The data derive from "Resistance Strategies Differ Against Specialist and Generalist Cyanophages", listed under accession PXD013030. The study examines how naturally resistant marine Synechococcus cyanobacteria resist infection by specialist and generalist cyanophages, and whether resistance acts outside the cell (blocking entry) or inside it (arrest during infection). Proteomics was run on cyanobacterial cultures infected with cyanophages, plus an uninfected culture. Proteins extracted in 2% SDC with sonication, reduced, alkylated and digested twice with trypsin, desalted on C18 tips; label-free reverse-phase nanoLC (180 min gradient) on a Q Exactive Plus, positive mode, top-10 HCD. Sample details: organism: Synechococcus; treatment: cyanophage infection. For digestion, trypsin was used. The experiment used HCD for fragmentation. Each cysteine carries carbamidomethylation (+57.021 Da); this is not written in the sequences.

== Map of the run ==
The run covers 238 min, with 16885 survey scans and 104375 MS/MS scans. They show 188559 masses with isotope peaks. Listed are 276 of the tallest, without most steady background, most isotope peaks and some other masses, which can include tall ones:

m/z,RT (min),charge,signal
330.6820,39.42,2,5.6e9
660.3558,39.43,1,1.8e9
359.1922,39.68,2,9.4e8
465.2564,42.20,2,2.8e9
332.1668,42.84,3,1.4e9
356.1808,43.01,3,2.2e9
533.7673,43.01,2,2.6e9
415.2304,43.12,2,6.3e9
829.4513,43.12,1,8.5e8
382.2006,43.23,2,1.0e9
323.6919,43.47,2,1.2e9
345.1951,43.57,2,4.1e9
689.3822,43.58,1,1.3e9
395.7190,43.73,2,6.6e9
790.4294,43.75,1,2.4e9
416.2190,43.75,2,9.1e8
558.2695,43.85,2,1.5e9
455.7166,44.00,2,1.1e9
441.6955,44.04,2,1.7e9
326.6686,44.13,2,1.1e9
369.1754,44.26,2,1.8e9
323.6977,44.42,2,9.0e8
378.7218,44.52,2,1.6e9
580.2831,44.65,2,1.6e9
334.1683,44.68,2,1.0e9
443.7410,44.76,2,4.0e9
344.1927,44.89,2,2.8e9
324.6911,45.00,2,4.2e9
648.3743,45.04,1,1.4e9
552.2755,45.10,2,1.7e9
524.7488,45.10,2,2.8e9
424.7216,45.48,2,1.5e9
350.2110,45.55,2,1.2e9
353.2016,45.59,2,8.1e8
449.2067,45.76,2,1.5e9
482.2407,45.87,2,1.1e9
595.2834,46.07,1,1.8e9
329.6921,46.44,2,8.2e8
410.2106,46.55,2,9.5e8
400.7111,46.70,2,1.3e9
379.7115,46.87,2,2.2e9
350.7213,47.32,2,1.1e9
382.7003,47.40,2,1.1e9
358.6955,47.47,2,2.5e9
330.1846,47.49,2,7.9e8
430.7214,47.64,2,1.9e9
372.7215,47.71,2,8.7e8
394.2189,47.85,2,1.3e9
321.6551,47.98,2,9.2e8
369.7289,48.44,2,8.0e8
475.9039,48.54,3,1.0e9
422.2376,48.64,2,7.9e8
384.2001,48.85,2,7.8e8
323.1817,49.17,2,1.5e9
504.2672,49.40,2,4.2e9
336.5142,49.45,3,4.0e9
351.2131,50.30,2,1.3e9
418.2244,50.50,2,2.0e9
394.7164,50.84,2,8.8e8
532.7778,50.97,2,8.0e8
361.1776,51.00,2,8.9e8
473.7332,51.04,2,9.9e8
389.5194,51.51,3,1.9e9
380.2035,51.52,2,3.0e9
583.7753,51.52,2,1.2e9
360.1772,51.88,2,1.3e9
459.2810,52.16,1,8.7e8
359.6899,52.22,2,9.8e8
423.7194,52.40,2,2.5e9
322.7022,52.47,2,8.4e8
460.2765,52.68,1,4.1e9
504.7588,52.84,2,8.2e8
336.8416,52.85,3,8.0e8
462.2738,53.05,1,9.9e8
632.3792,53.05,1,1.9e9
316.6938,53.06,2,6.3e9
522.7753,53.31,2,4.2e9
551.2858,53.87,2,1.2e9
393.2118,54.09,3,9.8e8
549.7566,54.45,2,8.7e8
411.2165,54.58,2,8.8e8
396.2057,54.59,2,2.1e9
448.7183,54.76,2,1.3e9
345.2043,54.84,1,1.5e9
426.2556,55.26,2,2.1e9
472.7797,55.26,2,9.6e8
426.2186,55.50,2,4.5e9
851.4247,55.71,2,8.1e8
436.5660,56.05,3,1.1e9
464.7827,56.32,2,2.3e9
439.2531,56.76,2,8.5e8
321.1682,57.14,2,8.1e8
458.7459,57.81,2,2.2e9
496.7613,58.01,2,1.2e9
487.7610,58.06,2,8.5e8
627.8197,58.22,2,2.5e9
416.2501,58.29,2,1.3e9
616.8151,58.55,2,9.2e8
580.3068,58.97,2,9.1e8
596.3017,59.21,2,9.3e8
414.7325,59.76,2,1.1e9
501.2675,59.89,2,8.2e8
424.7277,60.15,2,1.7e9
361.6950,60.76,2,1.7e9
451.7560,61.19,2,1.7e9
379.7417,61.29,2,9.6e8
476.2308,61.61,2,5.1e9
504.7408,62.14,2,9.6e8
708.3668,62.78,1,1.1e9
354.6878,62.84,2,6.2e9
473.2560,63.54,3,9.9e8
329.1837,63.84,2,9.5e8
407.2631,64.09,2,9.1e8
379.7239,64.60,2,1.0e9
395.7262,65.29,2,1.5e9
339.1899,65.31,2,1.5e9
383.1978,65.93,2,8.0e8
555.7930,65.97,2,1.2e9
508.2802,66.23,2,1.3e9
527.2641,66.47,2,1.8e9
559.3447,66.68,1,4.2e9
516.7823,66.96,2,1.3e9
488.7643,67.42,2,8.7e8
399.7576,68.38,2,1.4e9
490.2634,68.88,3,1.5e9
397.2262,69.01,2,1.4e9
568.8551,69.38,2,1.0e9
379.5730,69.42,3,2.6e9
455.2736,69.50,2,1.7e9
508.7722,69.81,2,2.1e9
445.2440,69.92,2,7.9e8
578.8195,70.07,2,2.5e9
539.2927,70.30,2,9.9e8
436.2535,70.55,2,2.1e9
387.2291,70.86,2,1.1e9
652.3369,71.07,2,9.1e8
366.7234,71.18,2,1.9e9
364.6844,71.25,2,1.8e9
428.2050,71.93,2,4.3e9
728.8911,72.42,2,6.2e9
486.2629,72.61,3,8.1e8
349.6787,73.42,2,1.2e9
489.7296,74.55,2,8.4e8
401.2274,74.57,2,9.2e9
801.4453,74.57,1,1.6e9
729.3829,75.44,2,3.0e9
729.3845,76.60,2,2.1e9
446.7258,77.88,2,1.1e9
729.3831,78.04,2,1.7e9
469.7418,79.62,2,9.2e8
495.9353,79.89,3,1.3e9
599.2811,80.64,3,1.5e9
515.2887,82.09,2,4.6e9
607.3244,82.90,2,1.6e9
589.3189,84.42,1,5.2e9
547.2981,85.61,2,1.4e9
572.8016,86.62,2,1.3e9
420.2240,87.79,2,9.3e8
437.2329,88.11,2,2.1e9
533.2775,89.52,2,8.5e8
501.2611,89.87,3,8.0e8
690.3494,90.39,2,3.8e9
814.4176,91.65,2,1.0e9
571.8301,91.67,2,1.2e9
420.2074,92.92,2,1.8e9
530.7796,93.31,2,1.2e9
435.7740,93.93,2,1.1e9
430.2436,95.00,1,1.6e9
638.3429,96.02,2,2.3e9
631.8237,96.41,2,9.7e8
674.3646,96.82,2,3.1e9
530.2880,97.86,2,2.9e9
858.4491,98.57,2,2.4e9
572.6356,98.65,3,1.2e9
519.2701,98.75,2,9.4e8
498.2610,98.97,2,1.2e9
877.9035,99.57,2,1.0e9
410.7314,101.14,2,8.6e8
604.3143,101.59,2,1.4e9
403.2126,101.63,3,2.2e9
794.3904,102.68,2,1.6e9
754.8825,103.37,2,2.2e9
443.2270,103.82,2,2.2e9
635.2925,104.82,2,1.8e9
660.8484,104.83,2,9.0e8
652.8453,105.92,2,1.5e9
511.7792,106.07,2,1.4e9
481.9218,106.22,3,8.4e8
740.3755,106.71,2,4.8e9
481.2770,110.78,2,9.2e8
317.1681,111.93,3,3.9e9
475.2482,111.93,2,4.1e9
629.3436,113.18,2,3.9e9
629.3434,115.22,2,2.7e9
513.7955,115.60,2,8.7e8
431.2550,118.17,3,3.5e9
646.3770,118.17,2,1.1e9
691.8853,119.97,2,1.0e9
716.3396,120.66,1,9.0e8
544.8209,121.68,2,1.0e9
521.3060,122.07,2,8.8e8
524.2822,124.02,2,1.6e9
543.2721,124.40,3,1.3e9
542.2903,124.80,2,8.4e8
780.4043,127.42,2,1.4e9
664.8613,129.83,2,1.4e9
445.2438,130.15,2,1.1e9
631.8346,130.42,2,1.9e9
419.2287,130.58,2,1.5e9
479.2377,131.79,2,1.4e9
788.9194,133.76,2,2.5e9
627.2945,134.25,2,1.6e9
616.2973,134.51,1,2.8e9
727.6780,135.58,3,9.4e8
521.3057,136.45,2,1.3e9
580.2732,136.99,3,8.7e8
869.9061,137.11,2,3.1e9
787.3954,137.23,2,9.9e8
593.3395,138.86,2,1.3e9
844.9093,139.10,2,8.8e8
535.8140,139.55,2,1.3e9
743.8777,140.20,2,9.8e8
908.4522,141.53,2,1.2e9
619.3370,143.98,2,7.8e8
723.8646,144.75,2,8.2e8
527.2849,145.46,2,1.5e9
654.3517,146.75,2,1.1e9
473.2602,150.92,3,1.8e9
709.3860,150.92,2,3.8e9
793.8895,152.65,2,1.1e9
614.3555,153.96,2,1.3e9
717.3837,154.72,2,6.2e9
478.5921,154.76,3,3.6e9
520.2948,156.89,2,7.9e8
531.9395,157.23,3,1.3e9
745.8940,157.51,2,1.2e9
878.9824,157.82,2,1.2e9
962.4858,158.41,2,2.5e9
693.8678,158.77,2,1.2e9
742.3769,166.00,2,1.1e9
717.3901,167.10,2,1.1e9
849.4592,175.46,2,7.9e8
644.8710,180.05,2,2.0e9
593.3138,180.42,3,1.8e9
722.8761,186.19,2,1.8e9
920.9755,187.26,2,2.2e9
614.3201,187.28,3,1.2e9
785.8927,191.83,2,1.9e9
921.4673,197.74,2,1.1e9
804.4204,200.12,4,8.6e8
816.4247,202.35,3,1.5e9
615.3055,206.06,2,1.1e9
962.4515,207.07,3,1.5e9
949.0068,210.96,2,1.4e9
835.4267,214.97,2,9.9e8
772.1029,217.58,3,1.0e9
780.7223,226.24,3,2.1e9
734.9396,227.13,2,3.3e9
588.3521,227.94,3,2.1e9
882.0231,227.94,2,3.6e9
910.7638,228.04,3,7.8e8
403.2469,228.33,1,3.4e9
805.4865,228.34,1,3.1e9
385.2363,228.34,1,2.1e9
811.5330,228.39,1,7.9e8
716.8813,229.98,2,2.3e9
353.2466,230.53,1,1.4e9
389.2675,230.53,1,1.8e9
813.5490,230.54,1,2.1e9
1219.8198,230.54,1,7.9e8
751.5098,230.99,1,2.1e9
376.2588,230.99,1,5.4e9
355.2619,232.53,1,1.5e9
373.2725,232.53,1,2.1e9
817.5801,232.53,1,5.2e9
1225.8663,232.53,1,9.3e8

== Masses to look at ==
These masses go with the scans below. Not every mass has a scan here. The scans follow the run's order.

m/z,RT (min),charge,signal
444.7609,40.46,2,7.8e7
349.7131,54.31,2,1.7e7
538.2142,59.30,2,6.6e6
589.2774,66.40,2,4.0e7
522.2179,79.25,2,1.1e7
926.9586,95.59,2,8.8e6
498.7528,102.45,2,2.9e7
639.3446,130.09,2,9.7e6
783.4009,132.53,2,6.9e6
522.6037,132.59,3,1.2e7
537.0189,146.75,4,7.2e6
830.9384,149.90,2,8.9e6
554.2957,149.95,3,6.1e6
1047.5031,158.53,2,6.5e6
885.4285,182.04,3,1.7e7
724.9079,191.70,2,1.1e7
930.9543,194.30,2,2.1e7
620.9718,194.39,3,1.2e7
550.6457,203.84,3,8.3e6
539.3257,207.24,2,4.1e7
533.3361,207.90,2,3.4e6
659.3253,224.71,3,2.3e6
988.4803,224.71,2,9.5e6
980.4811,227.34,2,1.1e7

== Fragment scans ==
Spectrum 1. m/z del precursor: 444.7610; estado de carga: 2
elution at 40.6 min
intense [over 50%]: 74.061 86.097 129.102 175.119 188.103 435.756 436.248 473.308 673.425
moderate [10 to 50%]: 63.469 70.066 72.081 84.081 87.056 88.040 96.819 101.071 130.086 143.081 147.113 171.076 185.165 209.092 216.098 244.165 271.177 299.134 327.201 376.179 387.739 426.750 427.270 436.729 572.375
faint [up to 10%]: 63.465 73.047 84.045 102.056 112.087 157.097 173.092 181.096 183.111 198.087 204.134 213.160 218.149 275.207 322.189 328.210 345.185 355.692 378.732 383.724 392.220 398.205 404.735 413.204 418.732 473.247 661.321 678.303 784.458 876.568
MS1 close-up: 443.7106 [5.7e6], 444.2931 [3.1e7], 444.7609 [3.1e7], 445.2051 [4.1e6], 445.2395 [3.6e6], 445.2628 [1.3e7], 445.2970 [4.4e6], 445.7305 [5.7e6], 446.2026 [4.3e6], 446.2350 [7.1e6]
Interpretation: NTTVPTKK 0.99
Fragment annotation:
immonium P 70.066
immonium V 72.081
immonium T 74.061
immonium K-NH3 84.081
a1 87.056
y1-H2O 129.102
y1-NH3 130.086
y1 147.113
a2 188.103
b2-H2O 198.087
b2 216.098
y2 275.207
b3-H2O 299.134
int. PTK 327.201
y6-H2O++ 328.210
y7-H2O++ 378.732
y7++ 387.739
b4-H2O 398.205
precursor-H2O++ 435.756
precursor-NH3++ 436.248
y4 473.308
y5 572.375
y6 673.425

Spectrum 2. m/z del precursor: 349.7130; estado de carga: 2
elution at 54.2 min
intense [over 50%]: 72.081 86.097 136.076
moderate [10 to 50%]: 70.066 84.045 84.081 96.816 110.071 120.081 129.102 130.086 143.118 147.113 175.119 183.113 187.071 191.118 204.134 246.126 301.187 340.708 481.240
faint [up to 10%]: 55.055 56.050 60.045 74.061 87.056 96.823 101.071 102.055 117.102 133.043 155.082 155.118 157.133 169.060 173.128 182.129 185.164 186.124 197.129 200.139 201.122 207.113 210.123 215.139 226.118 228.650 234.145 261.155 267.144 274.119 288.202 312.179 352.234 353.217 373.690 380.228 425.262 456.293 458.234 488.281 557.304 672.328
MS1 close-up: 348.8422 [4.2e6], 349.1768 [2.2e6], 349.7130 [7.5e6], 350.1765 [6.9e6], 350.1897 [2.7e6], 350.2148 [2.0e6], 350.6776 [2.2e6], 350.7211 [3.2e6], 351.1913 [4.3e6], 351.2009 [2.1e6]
Interpretation: QVGIPGK 0.95
Fragment annotation:
immonium P 70.066
immonium V 72.081
immonium Q-NH3 84.045
immonium K-NH3 84.081
immonium L/I 86.097
a1 101.071
y1-H2O 129.102
y1-NH3 130.086
y1 147.113
y2-H2O 186.124
a2 200.139
y2 204.134
b2-H2O 210.123
b3-H2O 267.144
y3 301.187
precursor-H2O++ 340.708
b4-H2O 380.228

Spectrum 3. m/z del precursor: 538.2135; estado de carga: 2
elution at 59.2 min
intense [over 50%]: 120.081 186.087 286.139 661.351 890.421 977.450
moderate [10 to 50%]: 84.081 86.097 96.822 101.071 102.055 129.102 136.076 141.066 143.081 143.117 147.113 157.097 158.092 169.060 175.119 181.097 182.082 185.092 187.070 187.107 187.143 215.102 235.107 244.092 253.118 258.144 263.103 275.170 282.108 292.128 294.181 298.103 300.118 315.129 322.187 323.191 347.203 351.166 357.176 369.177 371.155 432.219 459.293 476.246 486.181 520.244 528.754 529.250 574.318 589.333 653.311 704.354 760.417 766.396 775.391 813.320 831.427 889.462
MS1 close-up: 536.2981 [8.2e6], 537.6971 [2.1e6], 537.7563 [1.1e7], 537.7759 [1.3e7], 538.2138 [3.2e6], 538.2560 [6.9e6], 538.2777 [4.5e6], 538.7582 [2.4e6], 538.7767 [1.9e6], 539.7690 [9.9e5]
Interpretation: FDAM(+31.99)M(+15.99)AADR 0.40
Fragment annotation:
immonium F 120.081
y1-NH3 158.092
y1 175.119
a2 235.107
b2 263.103
y4 432.219
y7 813.320

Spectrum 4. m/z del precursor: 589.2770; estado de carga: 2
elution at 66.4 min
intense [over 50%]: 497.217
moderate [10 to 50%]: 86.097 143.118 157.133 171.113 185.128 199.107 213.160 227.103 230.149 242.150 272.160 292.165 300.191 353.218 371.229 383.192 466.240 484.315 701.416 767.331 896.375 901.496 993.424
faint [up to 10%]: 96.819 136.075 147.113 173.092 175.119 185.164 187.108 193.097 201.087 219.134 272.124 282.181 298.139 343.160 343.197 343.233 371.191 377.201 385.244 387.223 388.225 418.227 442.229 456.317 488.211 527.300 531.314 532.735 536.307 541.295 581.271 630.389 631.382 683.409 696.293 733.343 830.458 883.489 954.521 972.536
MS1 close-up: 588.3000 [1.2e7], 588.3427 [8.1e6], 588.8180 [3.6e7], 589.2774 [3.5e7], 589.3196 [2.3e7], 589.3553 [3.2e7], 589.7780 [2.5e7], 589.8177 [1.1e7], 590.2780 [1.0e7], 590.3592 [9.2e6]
Interpretation: LAPEADDAGYR 0.99
Fragment annotation:
immonium L/I 86.097
immonium Y 136.075
a2 157.133
y1 175.119
b2 185.128
b3 282.181
int. APE 298.139
y4 466.240
y9-H2O++ 488.211
y9++ 497.217
y10++ 532.735
y5 581.271
y6 696.293
y7 767.331
y8 896.375
y9 993.424

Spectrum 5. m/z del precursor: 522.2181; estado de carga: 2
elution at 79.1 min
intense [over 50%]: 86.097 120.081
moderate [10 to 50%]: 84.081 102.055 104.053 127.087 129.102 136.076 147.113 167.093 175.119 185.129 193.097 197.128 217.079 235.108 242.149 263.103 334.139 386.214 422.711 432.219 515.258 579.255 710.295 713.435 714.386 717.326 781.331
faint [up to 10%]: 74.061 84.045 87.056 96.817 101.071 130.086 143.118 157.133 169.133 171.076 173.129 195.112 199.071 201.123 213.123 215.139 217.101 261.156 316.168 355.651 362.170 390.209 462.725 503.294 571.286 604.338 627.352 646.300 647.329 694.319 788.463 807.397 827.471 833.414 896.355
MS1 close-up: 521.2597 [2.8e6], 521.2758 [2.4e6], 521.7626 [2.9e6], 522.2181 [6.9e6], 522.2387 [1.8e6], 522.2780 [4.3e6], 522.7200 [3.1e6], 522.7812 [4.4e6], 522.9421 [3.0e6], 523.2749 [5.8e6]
Interpretation: FDAMM(+15.99)AADR 0.98
Fragment annotation:
immonium M 104.053
immonium F 120.081
y1 175.119
a2 235.108
b2 263.103
b3 334.139
y6++ 355.651
y4 432.219
y5-CH4SO 515.258
y5 579.255
y6-CH4SO 646.300
y6 710.295
y7 781.331
y8 896.355
Probably co-isolated: TDLSQIPNR, charge 2, m/z 522.28; its peaks: y3 386.214, y5 627.352, y6 714.386, y7 827.471

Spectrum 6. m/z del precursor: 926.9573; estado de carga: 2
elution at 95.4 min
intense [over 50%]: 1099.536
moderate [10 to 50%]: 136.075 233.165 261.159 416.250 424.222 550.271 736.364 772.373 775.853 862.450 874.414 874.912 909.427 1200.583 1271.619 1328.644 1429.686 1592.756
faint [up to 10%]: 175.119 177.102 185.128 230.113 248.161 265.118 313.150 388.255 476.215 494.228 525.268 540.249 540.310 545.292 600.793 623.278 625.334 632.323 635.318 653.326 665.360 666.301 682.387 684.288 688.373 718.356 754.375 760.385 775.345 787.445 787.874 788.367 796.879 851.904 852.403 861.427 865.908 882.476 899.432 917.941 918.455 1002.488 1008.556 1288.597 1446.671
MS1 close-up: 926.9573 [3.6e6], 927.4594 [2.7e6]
Interpretation: IFYTGATPNQQSEPATK 0.99
Fragment annotation:
immonium Y 136.075
int. TGA 230.113
a2 233.165
y2 248.161
b2 261.159
int. YT 265.118
int. TPN 313.150
y4 416.250
b3 424.222
b4 525.268
y5 545.292
y10++ 550.271
y11++ 600.793
a6 625.334
y6 632.323
b6-H2O 635.318
b6 653.326
b7-H2O 736.364
b7 754.375
y7 760.385
y15-H2O++ 787.874
y15-NH3++ 788.367
y15++ 796.879
y9 1002.488
y10 1099.536
y11 1200.583
y12 1271.619
y13 1328.644
y14 1429.686
y15 1592.756

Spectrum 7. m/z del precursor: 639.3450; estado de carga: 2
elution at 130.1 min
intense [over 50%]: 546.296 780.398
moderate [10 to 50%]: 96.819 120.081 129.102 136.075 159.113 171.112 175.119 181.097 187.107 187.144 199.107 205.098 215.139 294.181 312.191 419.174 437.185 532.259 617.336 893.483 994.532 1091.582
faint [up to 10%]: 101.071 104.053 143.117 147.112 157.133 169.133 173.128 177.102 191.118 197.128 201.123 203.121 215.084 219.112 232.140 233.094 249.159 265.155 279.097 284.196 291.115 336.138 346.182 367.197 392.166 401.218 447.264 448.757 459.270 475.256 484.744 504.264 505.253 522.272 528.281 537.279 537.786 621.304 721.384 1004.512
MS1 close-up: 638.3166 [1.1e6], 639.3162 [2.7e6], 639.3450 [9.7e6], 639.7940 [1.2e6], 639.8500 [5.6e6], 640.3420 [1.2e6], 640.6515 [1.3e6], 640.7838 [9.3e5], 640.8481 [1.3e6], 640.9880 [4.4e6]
Interpretation: SVPTIYASLNGR 0.99
Fragment annotation:
immonium Y 136.075
a2 159.113
int. VP-CO 169.133
int. PT-CO 171.112
int. SL-CO 173.128
y1 175.119
int. PT-H2O 181.097
b2 187.107
int. TI-CO 187.144
int. VP 197.128
int. PT 199.107
int. SL 201.123
int. TI 215.139
y2 232.140
int. PTI-H2O 294.181
int. PTI 312.191
y3 346.182
b4-H2O 367.197
y4 459.270
int. PTIY 475.256
y10-NH3++ 537.786
y5 546.296
y6 617.336
y7 780.398
y8 893.483
y9 994.532
y10 1091.582

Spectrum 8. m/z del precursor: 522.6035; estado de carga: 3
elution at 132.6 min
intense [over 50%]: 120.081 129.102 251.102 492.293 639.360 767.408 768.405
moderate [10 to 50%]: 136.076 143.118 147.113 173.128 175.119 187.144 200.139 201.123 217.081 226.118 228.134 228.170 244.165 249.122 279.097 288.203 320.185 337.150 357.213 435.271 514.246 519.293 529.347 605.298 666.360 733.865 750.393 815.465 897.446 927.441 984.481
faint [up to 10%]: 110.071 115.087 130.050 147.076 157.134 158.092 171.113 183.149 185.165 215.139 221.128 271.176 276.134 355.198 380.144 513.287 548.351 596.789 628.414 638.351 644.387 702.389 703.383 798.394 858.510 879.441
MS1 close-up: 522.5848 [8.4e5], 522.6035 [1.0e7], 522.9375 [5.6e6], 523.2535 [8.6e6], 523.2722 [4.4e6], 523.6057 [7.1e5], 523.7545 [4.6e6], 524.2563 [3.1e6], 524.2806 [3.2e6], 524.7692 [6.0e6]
Interpretation: VKEPQSEEFGFLR 0.99
Fragment annotation:
immonium F 120.081
y1-NH3 158.092
y1 175.119
int. SE 217.081
int. PQ 226.118
b2 228.170
y2-NH3 271.176
y2 288.203
y5++ 320.185
int. KEP 355.198
b3 357.213
y3 435.271
y4 492.293
y10-NH3++ 596.789
y10++ 605.298
y5 639.360
y12++ 733.865
y6-H2O 750.393
y6 768.405
b7 798.394
y7-H2O 879.441
y7 897.446
b8 927.441
y8 984.481
Probably co-isolated: DYTFFQPK, charge 2, m/z 523.25; its peaks: y1 147.113, y2 244.165, b2 279.097, b3 380.144, y4 519.293, y5 666.360, y6 767.408

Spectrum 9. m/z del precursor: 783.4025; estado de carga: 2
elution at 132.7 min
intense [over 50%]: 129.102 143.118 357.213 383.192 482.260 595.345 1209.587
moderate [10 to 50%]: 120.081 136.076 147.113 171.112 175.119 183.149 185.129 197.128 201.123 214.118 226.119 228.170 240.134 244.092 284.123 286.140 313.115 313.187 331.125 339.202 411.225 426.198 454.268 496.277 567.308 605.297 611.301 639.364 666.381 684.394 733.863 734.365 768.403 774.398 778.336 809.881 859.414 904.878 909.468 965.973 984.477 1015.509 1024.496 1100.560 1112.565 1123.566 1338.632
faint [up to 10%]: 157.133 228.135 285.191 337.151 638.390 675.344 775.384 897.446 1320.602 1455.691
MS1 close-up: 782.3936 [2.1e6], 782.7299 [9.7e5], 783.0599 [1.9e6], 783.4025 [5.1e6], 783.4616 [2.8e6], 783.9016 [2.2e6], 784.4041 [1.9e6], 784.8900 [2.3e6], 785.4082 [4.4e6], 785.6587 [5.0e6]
Same neutral mass as scan 8, in a different charge state and at about the same time. Recurring here: that scan's b3, y1, y5, y6, y7, y8, y10++ and y12++.
Interpretation: VKEPQSEEFGFLR 0.99
Fragment annotation:
immonium F 120.081
y1 175.119
b2 228.170
b3-H2O 339.202
b3 357.213
b4 454.268
y10++ 605.297
y5 639.364
y12++ 733.863
y12++ 13C 734.365
y6 768.403
precursor-H2O++ 774.398
y7 897.446
y8 984.477
y10 1209.587
y11 1338.632

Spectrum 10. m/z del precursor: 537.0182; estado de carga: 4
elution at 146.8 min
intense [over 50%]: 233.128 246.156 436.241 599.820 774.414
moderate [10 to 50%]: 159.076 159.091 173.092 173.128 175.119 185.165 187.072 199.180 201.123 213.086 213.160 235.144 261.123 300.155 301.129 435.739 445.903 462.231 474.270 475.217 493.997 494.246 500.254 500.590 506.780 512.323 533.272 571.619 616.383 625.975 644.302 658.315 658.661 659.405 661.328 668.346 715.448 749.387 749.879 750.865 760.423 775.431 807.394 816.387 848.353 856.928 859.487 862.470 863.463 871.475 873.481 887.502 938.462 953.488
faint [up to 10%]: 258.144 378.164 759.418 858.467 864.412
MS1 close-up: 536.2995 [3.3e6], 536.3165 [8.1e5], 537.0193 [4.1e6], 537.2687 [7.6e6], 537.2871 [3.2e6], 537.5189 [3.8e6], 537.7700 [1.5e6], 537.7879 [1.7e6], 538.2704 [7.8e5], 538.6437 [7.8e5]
Interpretation: TAPYVDYHWVARPDLDAR 0.99
Fragment annotation:
immonium W 159.091
b2 173.092
y1 175.119
y2 246.156
int. LDA 300.155
int. YVD 378.164
y11+++ 445.903
y4 474.270
int. PYVD 475.217
y16++++ 493.997
y16++++ 13C 494.246
y12+++ 500.254
y12+++ 13C 500.590
y9++ 506.780
y14+++ 571.619
y10++ 599.820
y15+++ 625.975
y11++ 668.346
y12++ 749.879
y13++ 807.394
y14++ 856.928
y15++ 938.462

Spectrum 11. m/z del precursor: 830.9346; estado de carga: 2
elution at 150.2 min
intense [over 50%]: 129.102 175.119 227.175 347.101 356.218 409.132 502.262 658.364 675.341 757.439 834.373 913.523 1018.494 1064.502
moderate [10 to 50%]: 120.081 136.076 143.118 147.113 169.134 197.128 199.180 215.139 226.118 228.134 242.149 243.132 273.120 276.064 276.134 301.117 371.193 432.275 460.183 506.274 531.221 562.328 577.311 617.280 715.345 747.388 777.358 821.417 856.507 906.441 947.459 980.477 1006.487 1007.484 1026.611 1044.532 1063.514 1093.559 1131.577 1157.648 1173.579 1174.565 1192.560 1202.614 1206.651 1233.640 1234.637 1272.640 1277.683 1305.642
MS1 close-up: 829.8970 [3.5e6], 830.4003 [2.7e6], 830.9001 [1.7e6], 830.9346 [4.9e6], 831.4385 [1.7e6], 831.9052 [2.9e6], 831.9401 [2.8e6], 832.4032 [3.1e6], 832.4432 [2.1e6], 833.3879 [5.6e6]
Interpretation: LLELQGTAEQ(+0.98)APFSR 0.95
Fragment annotation:
immonium F 120.081
y1 175.119
a2 199.180
b2 227.175
b3 356.218
int. ELQ 371.193
y4 506.274
y5 577.311
y8 906.441
y9 1007.484
y10 1064.502
y11 1192.560
b12-H2O 1234.637
y12 1305.642

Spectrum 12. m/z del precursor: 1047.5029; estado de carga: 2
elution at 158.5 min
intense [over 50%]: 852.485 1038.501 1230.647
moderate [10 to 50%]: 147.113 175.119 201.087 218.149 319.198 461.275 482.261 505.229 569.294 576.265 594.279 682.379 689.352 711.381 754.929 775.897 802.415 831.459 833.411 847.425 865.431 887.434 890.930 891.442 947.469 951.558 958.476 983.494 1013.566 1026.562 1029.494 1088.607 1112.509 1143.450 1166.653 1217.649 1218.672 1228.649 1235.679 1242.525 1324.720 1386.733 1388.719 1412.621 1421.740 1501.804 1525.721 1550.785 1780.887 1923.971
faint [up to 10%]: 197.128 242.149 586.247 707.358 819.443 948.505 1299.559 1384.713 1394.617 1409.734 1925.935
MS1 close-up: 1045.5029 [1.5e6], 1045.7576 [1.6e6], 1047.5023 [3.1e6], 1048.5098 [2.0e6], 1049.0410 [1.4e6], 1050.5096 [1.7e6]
Interpretation: EALDDEGFEHVGIISYTAK 0.99
Fragment annotation:
y1 147.113
b2 201.087
y2 218.149
y3 319.198
y4 482.261
y5 569.294
y6 682.379
y13++ 711.381
y14++ 775.897
y15++ 833.411
y8 852.485
y16++ 890.930
y17++ 947.469
y9 951.558
precursor-H2O++ 1038.501
y10 1088.607
b10 1143.450
y11 1217.649
b11 1242.525
b12 1299.559
b13-H2O 1394.617
b13 1412.621
y13 1421.740
b14 1525.721
y14 1550.785

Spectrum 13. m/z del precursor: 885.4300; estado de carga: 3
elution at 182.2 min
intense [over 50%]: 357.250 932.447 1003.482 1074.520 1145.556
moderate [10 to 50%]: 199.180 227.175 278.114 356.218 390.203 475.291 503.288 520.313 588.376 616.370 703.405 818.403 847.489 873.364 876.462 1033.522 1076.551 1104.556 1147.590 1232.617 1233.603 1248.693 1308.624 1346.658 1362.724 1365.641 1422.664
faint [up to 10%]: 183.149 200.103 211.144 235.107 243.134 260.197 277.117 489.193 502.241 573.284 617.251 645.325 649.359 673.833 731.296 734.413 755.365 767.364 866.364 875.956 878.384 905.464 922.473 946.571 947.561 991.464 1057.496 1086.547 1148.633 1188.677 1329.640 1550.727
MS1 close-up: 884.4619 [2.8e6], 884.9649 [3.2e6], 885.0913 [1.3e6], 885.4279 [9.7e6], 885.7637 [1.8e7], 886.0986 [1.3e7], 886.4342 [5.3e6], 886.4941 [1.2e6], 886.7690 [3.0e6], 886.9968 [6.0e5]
Interpretation: unknown

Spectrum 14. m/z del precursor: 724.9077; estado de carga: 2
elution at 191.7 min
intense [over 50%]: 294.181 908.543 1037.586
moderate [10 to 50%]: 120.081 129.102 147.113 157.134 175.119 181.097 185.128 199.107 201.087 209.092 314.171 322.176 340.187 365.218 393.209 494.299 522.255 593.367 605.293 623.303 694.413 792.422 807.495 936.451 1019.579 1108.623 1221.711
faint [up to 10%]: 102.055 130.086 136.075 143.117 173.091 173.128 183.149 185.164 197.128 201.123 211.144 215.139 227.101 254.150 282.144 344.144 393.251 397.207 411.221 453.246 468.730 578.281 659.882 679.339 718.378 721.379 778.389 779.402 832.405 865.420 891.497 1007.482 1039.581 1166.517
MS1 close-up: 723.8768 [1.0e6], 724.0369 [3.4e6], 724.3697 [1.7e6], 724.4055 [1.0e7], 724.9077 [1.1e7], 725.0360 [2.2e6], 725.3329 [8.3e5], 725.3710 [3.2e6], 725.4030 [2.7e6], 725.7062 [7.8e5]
Interpretation: EPLAETITVTVFK via the M+1 peak 0.99
Fragment annotation:
a1 102.055
immonium F 120.081
y1-H2O 129.102
y1-NH3 130.086
y1 147.113
int. LA-CO 157.134
int. AE-CO 173.091
int. TV-CO 173.128
int. PL-CO 183.149
int. LA 185.128
int. TI-H2O 197.128
a2 199.107
int. AE 201.087
int. TV 201.123
b2-H2O 209.092
int. PL 211.144
int. TI 215.139
b2 227.101
y2 294.181
int. LAE 314.171
b3-H2O 322.176
b3 340.187
b4-H2O 393.209
y3 393.251
b4 411.221
y4 494.299
b5-H2O 522.255
y5 593.367
b6-H2O 623.303
y12++ 659.882
y6 694.413
y7 807.495
y8 908.543
y9-H2O 1019.579
y9 1037.586
y10 1108.623
y11 1221.711

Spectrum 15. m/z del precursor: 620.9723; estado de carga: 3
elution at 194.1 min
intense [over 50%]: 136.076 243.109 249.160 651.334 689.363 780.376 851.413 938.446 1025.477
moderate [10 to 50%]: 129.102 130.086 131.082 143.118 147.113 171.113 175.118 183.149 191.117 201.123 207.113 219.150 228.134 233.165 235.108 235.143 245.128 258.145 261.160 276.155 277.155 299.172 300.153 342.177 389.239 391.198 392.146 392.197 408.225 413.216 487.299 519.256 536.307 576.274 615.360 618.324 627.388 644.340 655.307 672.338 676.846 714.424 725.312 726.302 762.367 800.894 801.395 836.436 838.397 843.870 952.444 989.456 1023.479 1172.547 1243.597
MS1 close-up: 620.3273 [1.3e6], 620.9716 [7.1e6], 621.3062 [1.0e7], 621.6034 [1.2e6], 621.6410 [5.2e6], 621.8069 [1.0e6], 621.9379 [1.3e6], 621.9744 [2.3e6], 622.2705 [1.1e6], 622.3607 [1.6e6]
Interpretation: YINQVAFSSAEDFLEK 0.99
Fragment annotation:
y1-H2O 129.102
y1-NH3 130.086
immonium Y 136.076
int. VA-CO 143.118
y1 147.113
int. VA 171.113
int. FS-CO 207.113
int. IN 228.134
int. FL-CO 233.165
int. FS 235.108
int. NQ 243.109
a2 249.160
y2-H2O 258.145
int. FL 261.160
y2 276.155
b2 277.155
int. QVA 299.172
int. NQV 342.177
y3 389.239
b3 391.198
int. EDF 392.146
int. NQVA 413.216
b4 519.256
y4 536.307
b5 618.324
y5 651.334
b6-NH3 672.338
b6 689.363
y6-H2O 762.367
y6 780.376
b7 836.436
y7 851.413
y8 938.446
y9 1025.477
y10 1172.547

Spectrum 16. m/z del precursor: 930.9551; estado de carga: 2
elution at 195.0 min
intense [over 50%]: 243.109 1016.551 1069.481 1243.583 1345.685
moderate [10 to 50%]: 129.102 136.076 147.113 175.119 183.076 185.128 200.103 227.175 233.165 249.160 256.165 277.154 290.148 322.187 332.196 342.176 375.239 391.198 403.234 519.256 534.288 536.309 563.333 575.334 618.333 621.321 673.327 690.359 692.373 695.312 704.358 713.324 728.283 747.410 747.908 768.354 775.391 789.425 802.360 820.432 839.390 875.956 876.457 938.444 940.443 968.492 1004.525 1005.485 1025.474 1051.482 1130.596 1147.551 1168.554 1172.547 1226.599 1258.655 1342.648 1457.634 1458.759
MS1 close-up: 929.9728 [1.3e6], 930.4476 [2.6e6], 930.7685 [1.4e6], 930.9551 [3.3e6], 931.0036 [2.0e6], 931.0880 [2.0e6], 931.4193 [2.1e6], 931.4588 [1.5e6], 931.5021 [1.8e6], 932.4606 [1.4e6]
Same neutral mass as scan 15, at another charge. Shared peaks include that scan's b2, b3, b4, y1, y4, y8, y9 and y10.
Interpretation: YINQVAFSSAEDFLEK 0.99
Fragment annotation:
y1-H2O 129.102
immonium Y 136.076
y1 147.113
a2 249.160
b2 277.154
int. NQV 342.176
b3 391.198
b4 519.256
y4 536.309
y8 938.444
y9 1025.474
y10 1172.547
y11 1243.583
y12 1342.648
Probably co-isolated: LAAFLSQNPVQEQLFR, charge 2, m/z 931.00; its peaks: y1 175.119, b2 185.128, b3 256.165, y2 322.187, b4 403.234, y4 563.333, y5 692.373, y6 820.432, y8 1016.551, y9 1130.596, y10 1258.655, y11 1345.685

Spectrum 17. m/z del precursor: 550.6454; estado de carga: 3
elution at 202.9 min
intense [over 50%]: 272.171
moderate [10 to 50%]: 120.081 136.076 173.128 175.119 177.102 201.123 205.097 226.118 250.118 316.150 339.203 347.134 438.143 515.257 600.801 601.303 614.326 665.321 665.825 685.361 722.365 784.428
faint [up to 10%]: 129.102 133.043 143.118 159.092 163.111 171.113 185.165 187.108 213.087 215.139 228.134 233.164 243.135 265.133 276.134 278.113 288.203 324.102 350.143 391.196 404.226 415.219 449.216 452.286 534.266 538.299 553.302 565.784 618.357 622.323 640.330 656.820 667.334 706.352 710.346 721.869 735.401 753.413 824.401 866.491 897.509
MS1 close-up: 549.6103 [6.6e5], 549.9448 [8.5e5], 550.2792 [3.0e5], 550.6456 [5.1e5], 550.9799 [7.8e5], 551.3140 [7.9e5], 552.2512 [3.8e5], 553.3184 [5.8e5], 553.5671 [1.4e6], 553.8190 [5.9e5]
Interpretation: SIDVPQLIVAVGADPR 0.99
Fragment annotation:
a2 173.128
y1 175.119
b2 201.123
int. AVG 228.134
y2 272.171
b3 316.150
int. PQL 339.203
b4 415.219
int. PQLI 452.286
y5 515.257
y6 614.326
y12++ 618.357
b6-H2O 622.323
b6 640.330
y7 685.361
b7-H2O 735.401
b7 753.413
y8 784.428
b8 866.491
y9 897.509

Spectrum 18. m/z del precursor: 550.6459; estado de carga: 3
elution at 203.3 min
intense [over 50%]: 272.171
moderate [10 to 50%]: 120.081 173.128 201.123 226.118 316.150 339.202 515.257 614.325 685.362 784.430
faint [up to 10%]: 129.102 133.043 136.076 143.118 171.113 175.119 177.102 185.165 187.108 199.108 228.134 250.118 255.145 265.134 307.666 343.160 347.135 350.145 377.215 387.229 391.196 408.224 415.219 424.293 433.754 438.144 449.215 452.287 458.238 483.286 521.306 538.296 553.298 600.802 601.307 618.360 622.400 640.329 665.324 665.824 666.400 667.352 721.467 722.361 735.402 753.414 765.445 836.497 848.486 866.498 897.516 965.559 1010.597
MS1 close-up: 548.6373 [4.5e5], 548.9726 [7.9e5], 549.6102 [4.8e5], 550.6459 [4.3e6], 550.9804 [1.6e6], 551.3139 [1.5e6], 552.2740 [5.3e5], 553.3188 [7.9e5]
Same precursor as scan 17 and at about the same time. Shared peaks include scan 17's y1, y2, y5, y6, y7, y8, y9 and y12++.
Interpretation: SIDVPQLIVAVGADPR 0.99
Fragment annotation:
int. VA-CO 143.118
int. VA 171.113
a2 173.128
y1 175.119
b2 201.123
int. PQ 226.118
int. AVG 228.134
y2-NH3 255.145
y2 272.171
y6++ 307.666
b3 316.150
int. PQL 339.202
int. VGAD 343.160
b4 415.219
int. PQLI 452.287
y4 458.238
y5 515.257
y6 614.325
y12++ 618.360
b6 640.329
y7-H2O 667.352
y7 685.362
b7-H2O 735.402
b7 753.414
y8 784.430
b8-H2O 848.486
b8 866.498
y9 897.516
b9 965.559
y10 1010.597

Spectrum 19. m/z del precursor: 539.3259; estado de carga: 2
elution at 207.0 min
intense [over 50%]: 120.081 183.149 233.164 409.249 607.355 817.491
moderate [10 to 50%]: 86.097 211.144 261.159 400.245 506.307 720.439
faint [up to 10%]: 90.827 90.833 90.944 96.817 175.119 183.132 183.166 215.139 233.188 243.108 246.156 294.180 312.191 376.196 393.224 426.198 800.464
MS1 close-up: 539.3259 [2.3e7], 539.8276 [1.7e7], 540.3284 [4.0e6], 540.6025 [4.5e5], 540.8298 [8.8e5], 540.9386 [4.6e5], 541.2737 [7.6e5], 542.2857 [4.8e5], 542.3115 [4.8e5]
Interpretation: FLPITLFAR 0.99
Fragment annotation:
immonium L/I 86.097
immonium F 120.081
y1 175.119
int. LP-CO 183.149
int. LP 211.144
int. IT 215.139
a2 233.164
y2 246.156
b2 261.159
int. PIT-H2O 294.180
int. PIT 312.191
y3-NH3 376.196
y3 393.224
y7-H2O++ 400.245
y7++ 409.249
y4 506.307
y5 607.355
y6 720.439
y7-NH3 800.464
y7 817.491

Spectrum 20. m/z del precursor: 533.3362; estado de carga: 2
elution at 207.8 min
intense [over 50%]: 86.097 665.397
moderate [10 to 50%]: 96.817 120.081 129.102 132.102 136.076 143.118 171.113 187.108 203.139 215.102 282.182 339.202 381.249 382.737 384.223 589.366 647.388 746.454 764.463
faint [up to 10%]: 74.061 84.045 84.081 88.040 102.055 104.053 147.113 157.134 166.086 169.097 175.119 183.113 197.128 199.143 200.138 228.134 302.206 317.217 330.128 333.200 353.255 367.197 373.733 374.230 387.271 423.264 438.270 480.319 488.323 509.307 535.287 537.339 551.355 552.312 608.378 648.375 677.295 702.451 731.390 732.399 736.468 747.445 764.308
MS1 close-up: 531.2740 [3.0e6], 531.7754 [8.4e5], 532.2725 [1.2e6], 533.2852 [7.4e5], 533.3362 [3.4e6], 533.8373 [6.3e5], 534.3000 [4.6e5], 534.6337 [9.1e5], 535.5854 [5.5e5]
Interpretation: QVGVPALVVAL 0.99
Fragment annotation:
immonium Q-NH3 84.045
immonium L/I 86.097
y1 132.102
int. VA-CO 143.118
int. PA 169.097
int. VA 171.113
int. VP 197.128
int. VV 199.143
a2 200.138
y2 203.139
b2 228.134
int. PAL 282.182
y3 302.206
b4-NH3 367.197
int. VPAL 381.249
b4 384.223
int. PALVV 480.319
b6-NH3 535.287
int. PALVVA 551.355
b6 552.312
b7-H2O 647.388
b7-NH3 648.375
b7 665.397
a8 736.468
b8-H2O 746.454
b8-NH3 747.445
b8 764.463

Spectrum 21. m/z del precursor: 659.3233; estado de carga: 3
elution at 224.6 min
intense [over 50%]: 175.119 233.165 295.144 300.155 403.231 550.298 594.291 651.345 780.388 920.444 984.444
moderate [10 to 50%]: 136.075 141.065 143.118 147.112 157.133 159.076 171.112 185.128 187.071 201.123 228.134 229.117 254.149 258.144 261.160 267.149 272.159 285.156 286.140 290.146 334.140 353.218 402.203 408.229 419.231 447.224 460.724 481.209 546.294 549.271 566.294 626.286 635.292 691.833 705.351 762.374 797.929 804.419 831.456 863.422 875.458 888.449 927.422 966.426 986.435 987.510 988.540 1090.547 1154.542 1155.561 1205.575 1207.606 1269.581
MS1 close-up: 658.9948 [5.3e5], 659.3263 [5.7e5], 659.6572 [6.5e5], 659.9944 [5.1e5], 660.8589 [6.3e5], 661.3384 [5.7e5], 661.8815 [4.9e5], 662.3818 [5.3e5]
Interpretation: ADIFFIN(+0.98)GLGM(+15.99)ETFLDR 0.98
Fragment annotation:
int. GL-CO 143.118
a2 159.076
int. GL 171.112
y1 175.119
b2 187.071
int. DI-CO 201.123
int. GLG 228.134
int. DI 229.117
int. IF-CO 233.165
int. IF 261.160
int. FF-CO 267.149
a3 272.159
int. IN(+0.98)G 286.140
y2 290.146
int. FF 295.144
b3 300.155
y3 403.231
int. IFF 408.229
a4 419.231
b4 447.224
y9++ 549.271
y4 550.298
a5 566.294
b5 594.291
y11-H2O++ 626.286
y11++ 635.292
y5 651.345
y12++ 691.833
y6-H2O 762.374
y6 780.388
y7-CH4SO 863.422
y8-CH4SO 920.444
y7 927.422
y8-H2O 966.426
y8 984.444
y10-CH4SO 1090.547
y10 1154.542
y11-CH4SO 1205.575
y11 1269.581

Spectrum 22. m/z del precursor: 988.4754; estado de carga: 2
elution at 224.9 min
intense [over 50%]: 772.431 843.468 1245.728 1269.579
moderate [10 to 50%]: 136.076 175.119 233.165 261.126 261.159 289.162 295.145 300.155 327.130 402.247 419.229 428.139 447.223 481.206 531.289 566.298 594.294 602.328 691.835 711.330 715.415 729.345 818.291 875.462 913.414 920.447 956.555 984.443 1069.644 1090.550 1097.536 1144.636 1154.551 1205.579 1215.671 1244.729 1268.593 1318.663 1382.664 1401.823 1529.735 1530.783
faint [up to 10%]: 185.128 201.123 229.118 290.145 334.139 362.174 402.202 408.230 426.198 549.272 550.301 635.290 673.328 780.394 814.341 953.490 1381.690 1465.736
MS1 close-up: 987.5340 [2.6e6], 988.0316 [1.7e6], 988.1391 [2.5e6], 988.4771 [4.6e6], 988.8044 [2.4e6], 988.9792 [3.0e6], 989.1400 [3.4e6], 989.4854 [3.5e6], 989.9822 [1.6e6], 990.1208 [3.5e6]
The same neutral mass as scan 21, in a different charge state and at about the same time. The peaks in common include scan 21's y4, y6, y8, y9++, y10, y11, y11++ and y12++.
Interpretation: ADIFFIN(+0.98)GLGM(+15.99)ETFLDR 0.98
Fragment annotation:
y1 175.119
y2 290.145
b3 300.155
int. IFF 408.230
a4 419.229
b4 447.223
y9++ 549.272
y4 550.301
a5 566.298
b5 594.294
y11++ 635.290
y12++ 691.835
y6 780.394
y8-CH4SO 920.447
y8 984.443
y10-CH4SO 1090.550
y9 1097.536
y10 1154.551
y11-CH4SO 1205.579
y11 1269.579
y12-CH4SO 1318.663
y12 1382.664
y13-CH4SO 1465.736
y13 1529.735

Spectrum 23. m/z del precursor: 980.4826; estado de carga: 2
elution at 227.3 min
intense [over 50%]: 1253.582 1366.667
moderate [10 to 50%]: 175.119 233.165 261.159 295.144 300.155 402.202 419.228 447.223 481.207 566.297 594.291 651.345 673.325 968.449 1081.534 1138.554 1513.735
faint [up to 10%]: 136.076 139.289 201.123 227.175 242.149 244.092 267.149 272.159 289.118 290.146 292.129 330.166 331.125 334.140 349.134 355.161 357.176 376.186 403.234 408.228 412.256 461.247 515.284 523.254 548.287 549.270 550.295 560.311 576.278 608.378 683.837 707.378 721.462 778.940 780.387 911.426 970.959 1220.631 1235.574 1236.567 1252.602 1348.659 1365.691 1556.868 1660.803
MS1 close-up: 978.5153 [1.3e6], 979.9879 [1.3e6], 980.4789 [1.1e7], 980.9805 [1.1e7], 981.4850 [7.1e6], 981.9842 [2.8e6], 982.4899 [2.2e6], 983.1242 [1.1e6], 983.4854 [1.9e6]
Compared with scan 22, this peptide measures about 15.99 Da lighter. Recurring here: scan 22's b3, b4, b5, y1, y2, y4 and y6. Shifted by that mass: that scan's y8 to 968.449, y9 to 1081.534, y10 to 1138.554, y11 to 1253.582, y12 to 1366.667.
Interpretation: ADIFFIN(+0.98)GLGMETFLDR 0.99
Fragment annotation:
y1 175.119
int. IF-CO 233.165
int. IF 261.159
int. FF-CO 267.149
a3 272.159
y2 290.146
int. FF 295.144
b3 300.155
int. DIF 376.186
int. IFF 408.228
a4 419.228
b4 447.223
int. DIFF 523.254
y4 550.295
a5 566.297
b5-H2O 576.278
b5 594.291
y5 651.345
y12++ 683.837
b6 707.378
y6 780.387
y7 911.426
y8 968.449
y9 1081.534
y10 1138.554
y11-H2O 1235.574
y11-H2O 13C 1236.567
y11 1253.582
y12-H2O 1348.659
y12 1366.667
y13 1513.735
y14 1660.803

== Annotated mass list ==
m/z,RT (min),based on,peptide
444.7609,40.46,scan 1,NTTVPTKK
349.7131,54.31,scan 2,QVGIPGK
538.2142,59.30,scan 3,FDAM(+31.99)M(+15.99)AADR (only a guess)
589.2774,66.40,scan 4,LAPEADDAGYR
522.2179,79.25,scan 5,FDAMM(+15.99)AADR
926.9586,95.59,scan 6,IFYTGATPNQQSEPATK
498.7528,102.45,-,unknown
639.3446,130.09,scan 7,SVPTIYASLNGR
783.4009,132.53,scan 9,VKEPQSEEFGFLR
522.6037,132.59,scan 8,VKEPQSEEFGFLR
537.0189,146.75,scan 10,TAPYVDYHWVARPDLDAR
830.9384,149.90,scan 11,LLELQGTAEQ(+0.98)APFSR
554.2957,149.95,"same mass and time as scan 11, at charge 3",LLELQGTAEQ(+0.98)APFSR
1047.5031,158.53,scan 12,EALDDEGFEHVGIISYTAK
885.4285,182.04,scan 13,unknown
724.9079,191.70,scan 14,EPLAETITVTVFK via the M+1 peak
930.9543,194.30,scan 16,YINQVAFSSAEDFLEK
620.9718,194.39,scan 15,YINQVAFSSAEDFLEK
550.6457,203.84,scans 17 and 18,SIDVPQLIVAVGADPR
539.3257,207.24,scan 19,FLPITLFAR
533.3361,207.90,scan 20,QVGVPALVVAL
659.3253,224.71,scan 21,ADIFFIN(+0.98)GLGM(+15.99)ETFLDR
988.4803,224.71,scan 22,ADIFFIN(+0.98)GLGM(+15.99)ETFLDR
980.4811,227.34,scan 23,ADIFFIN(+0.98)GLGMETFLDR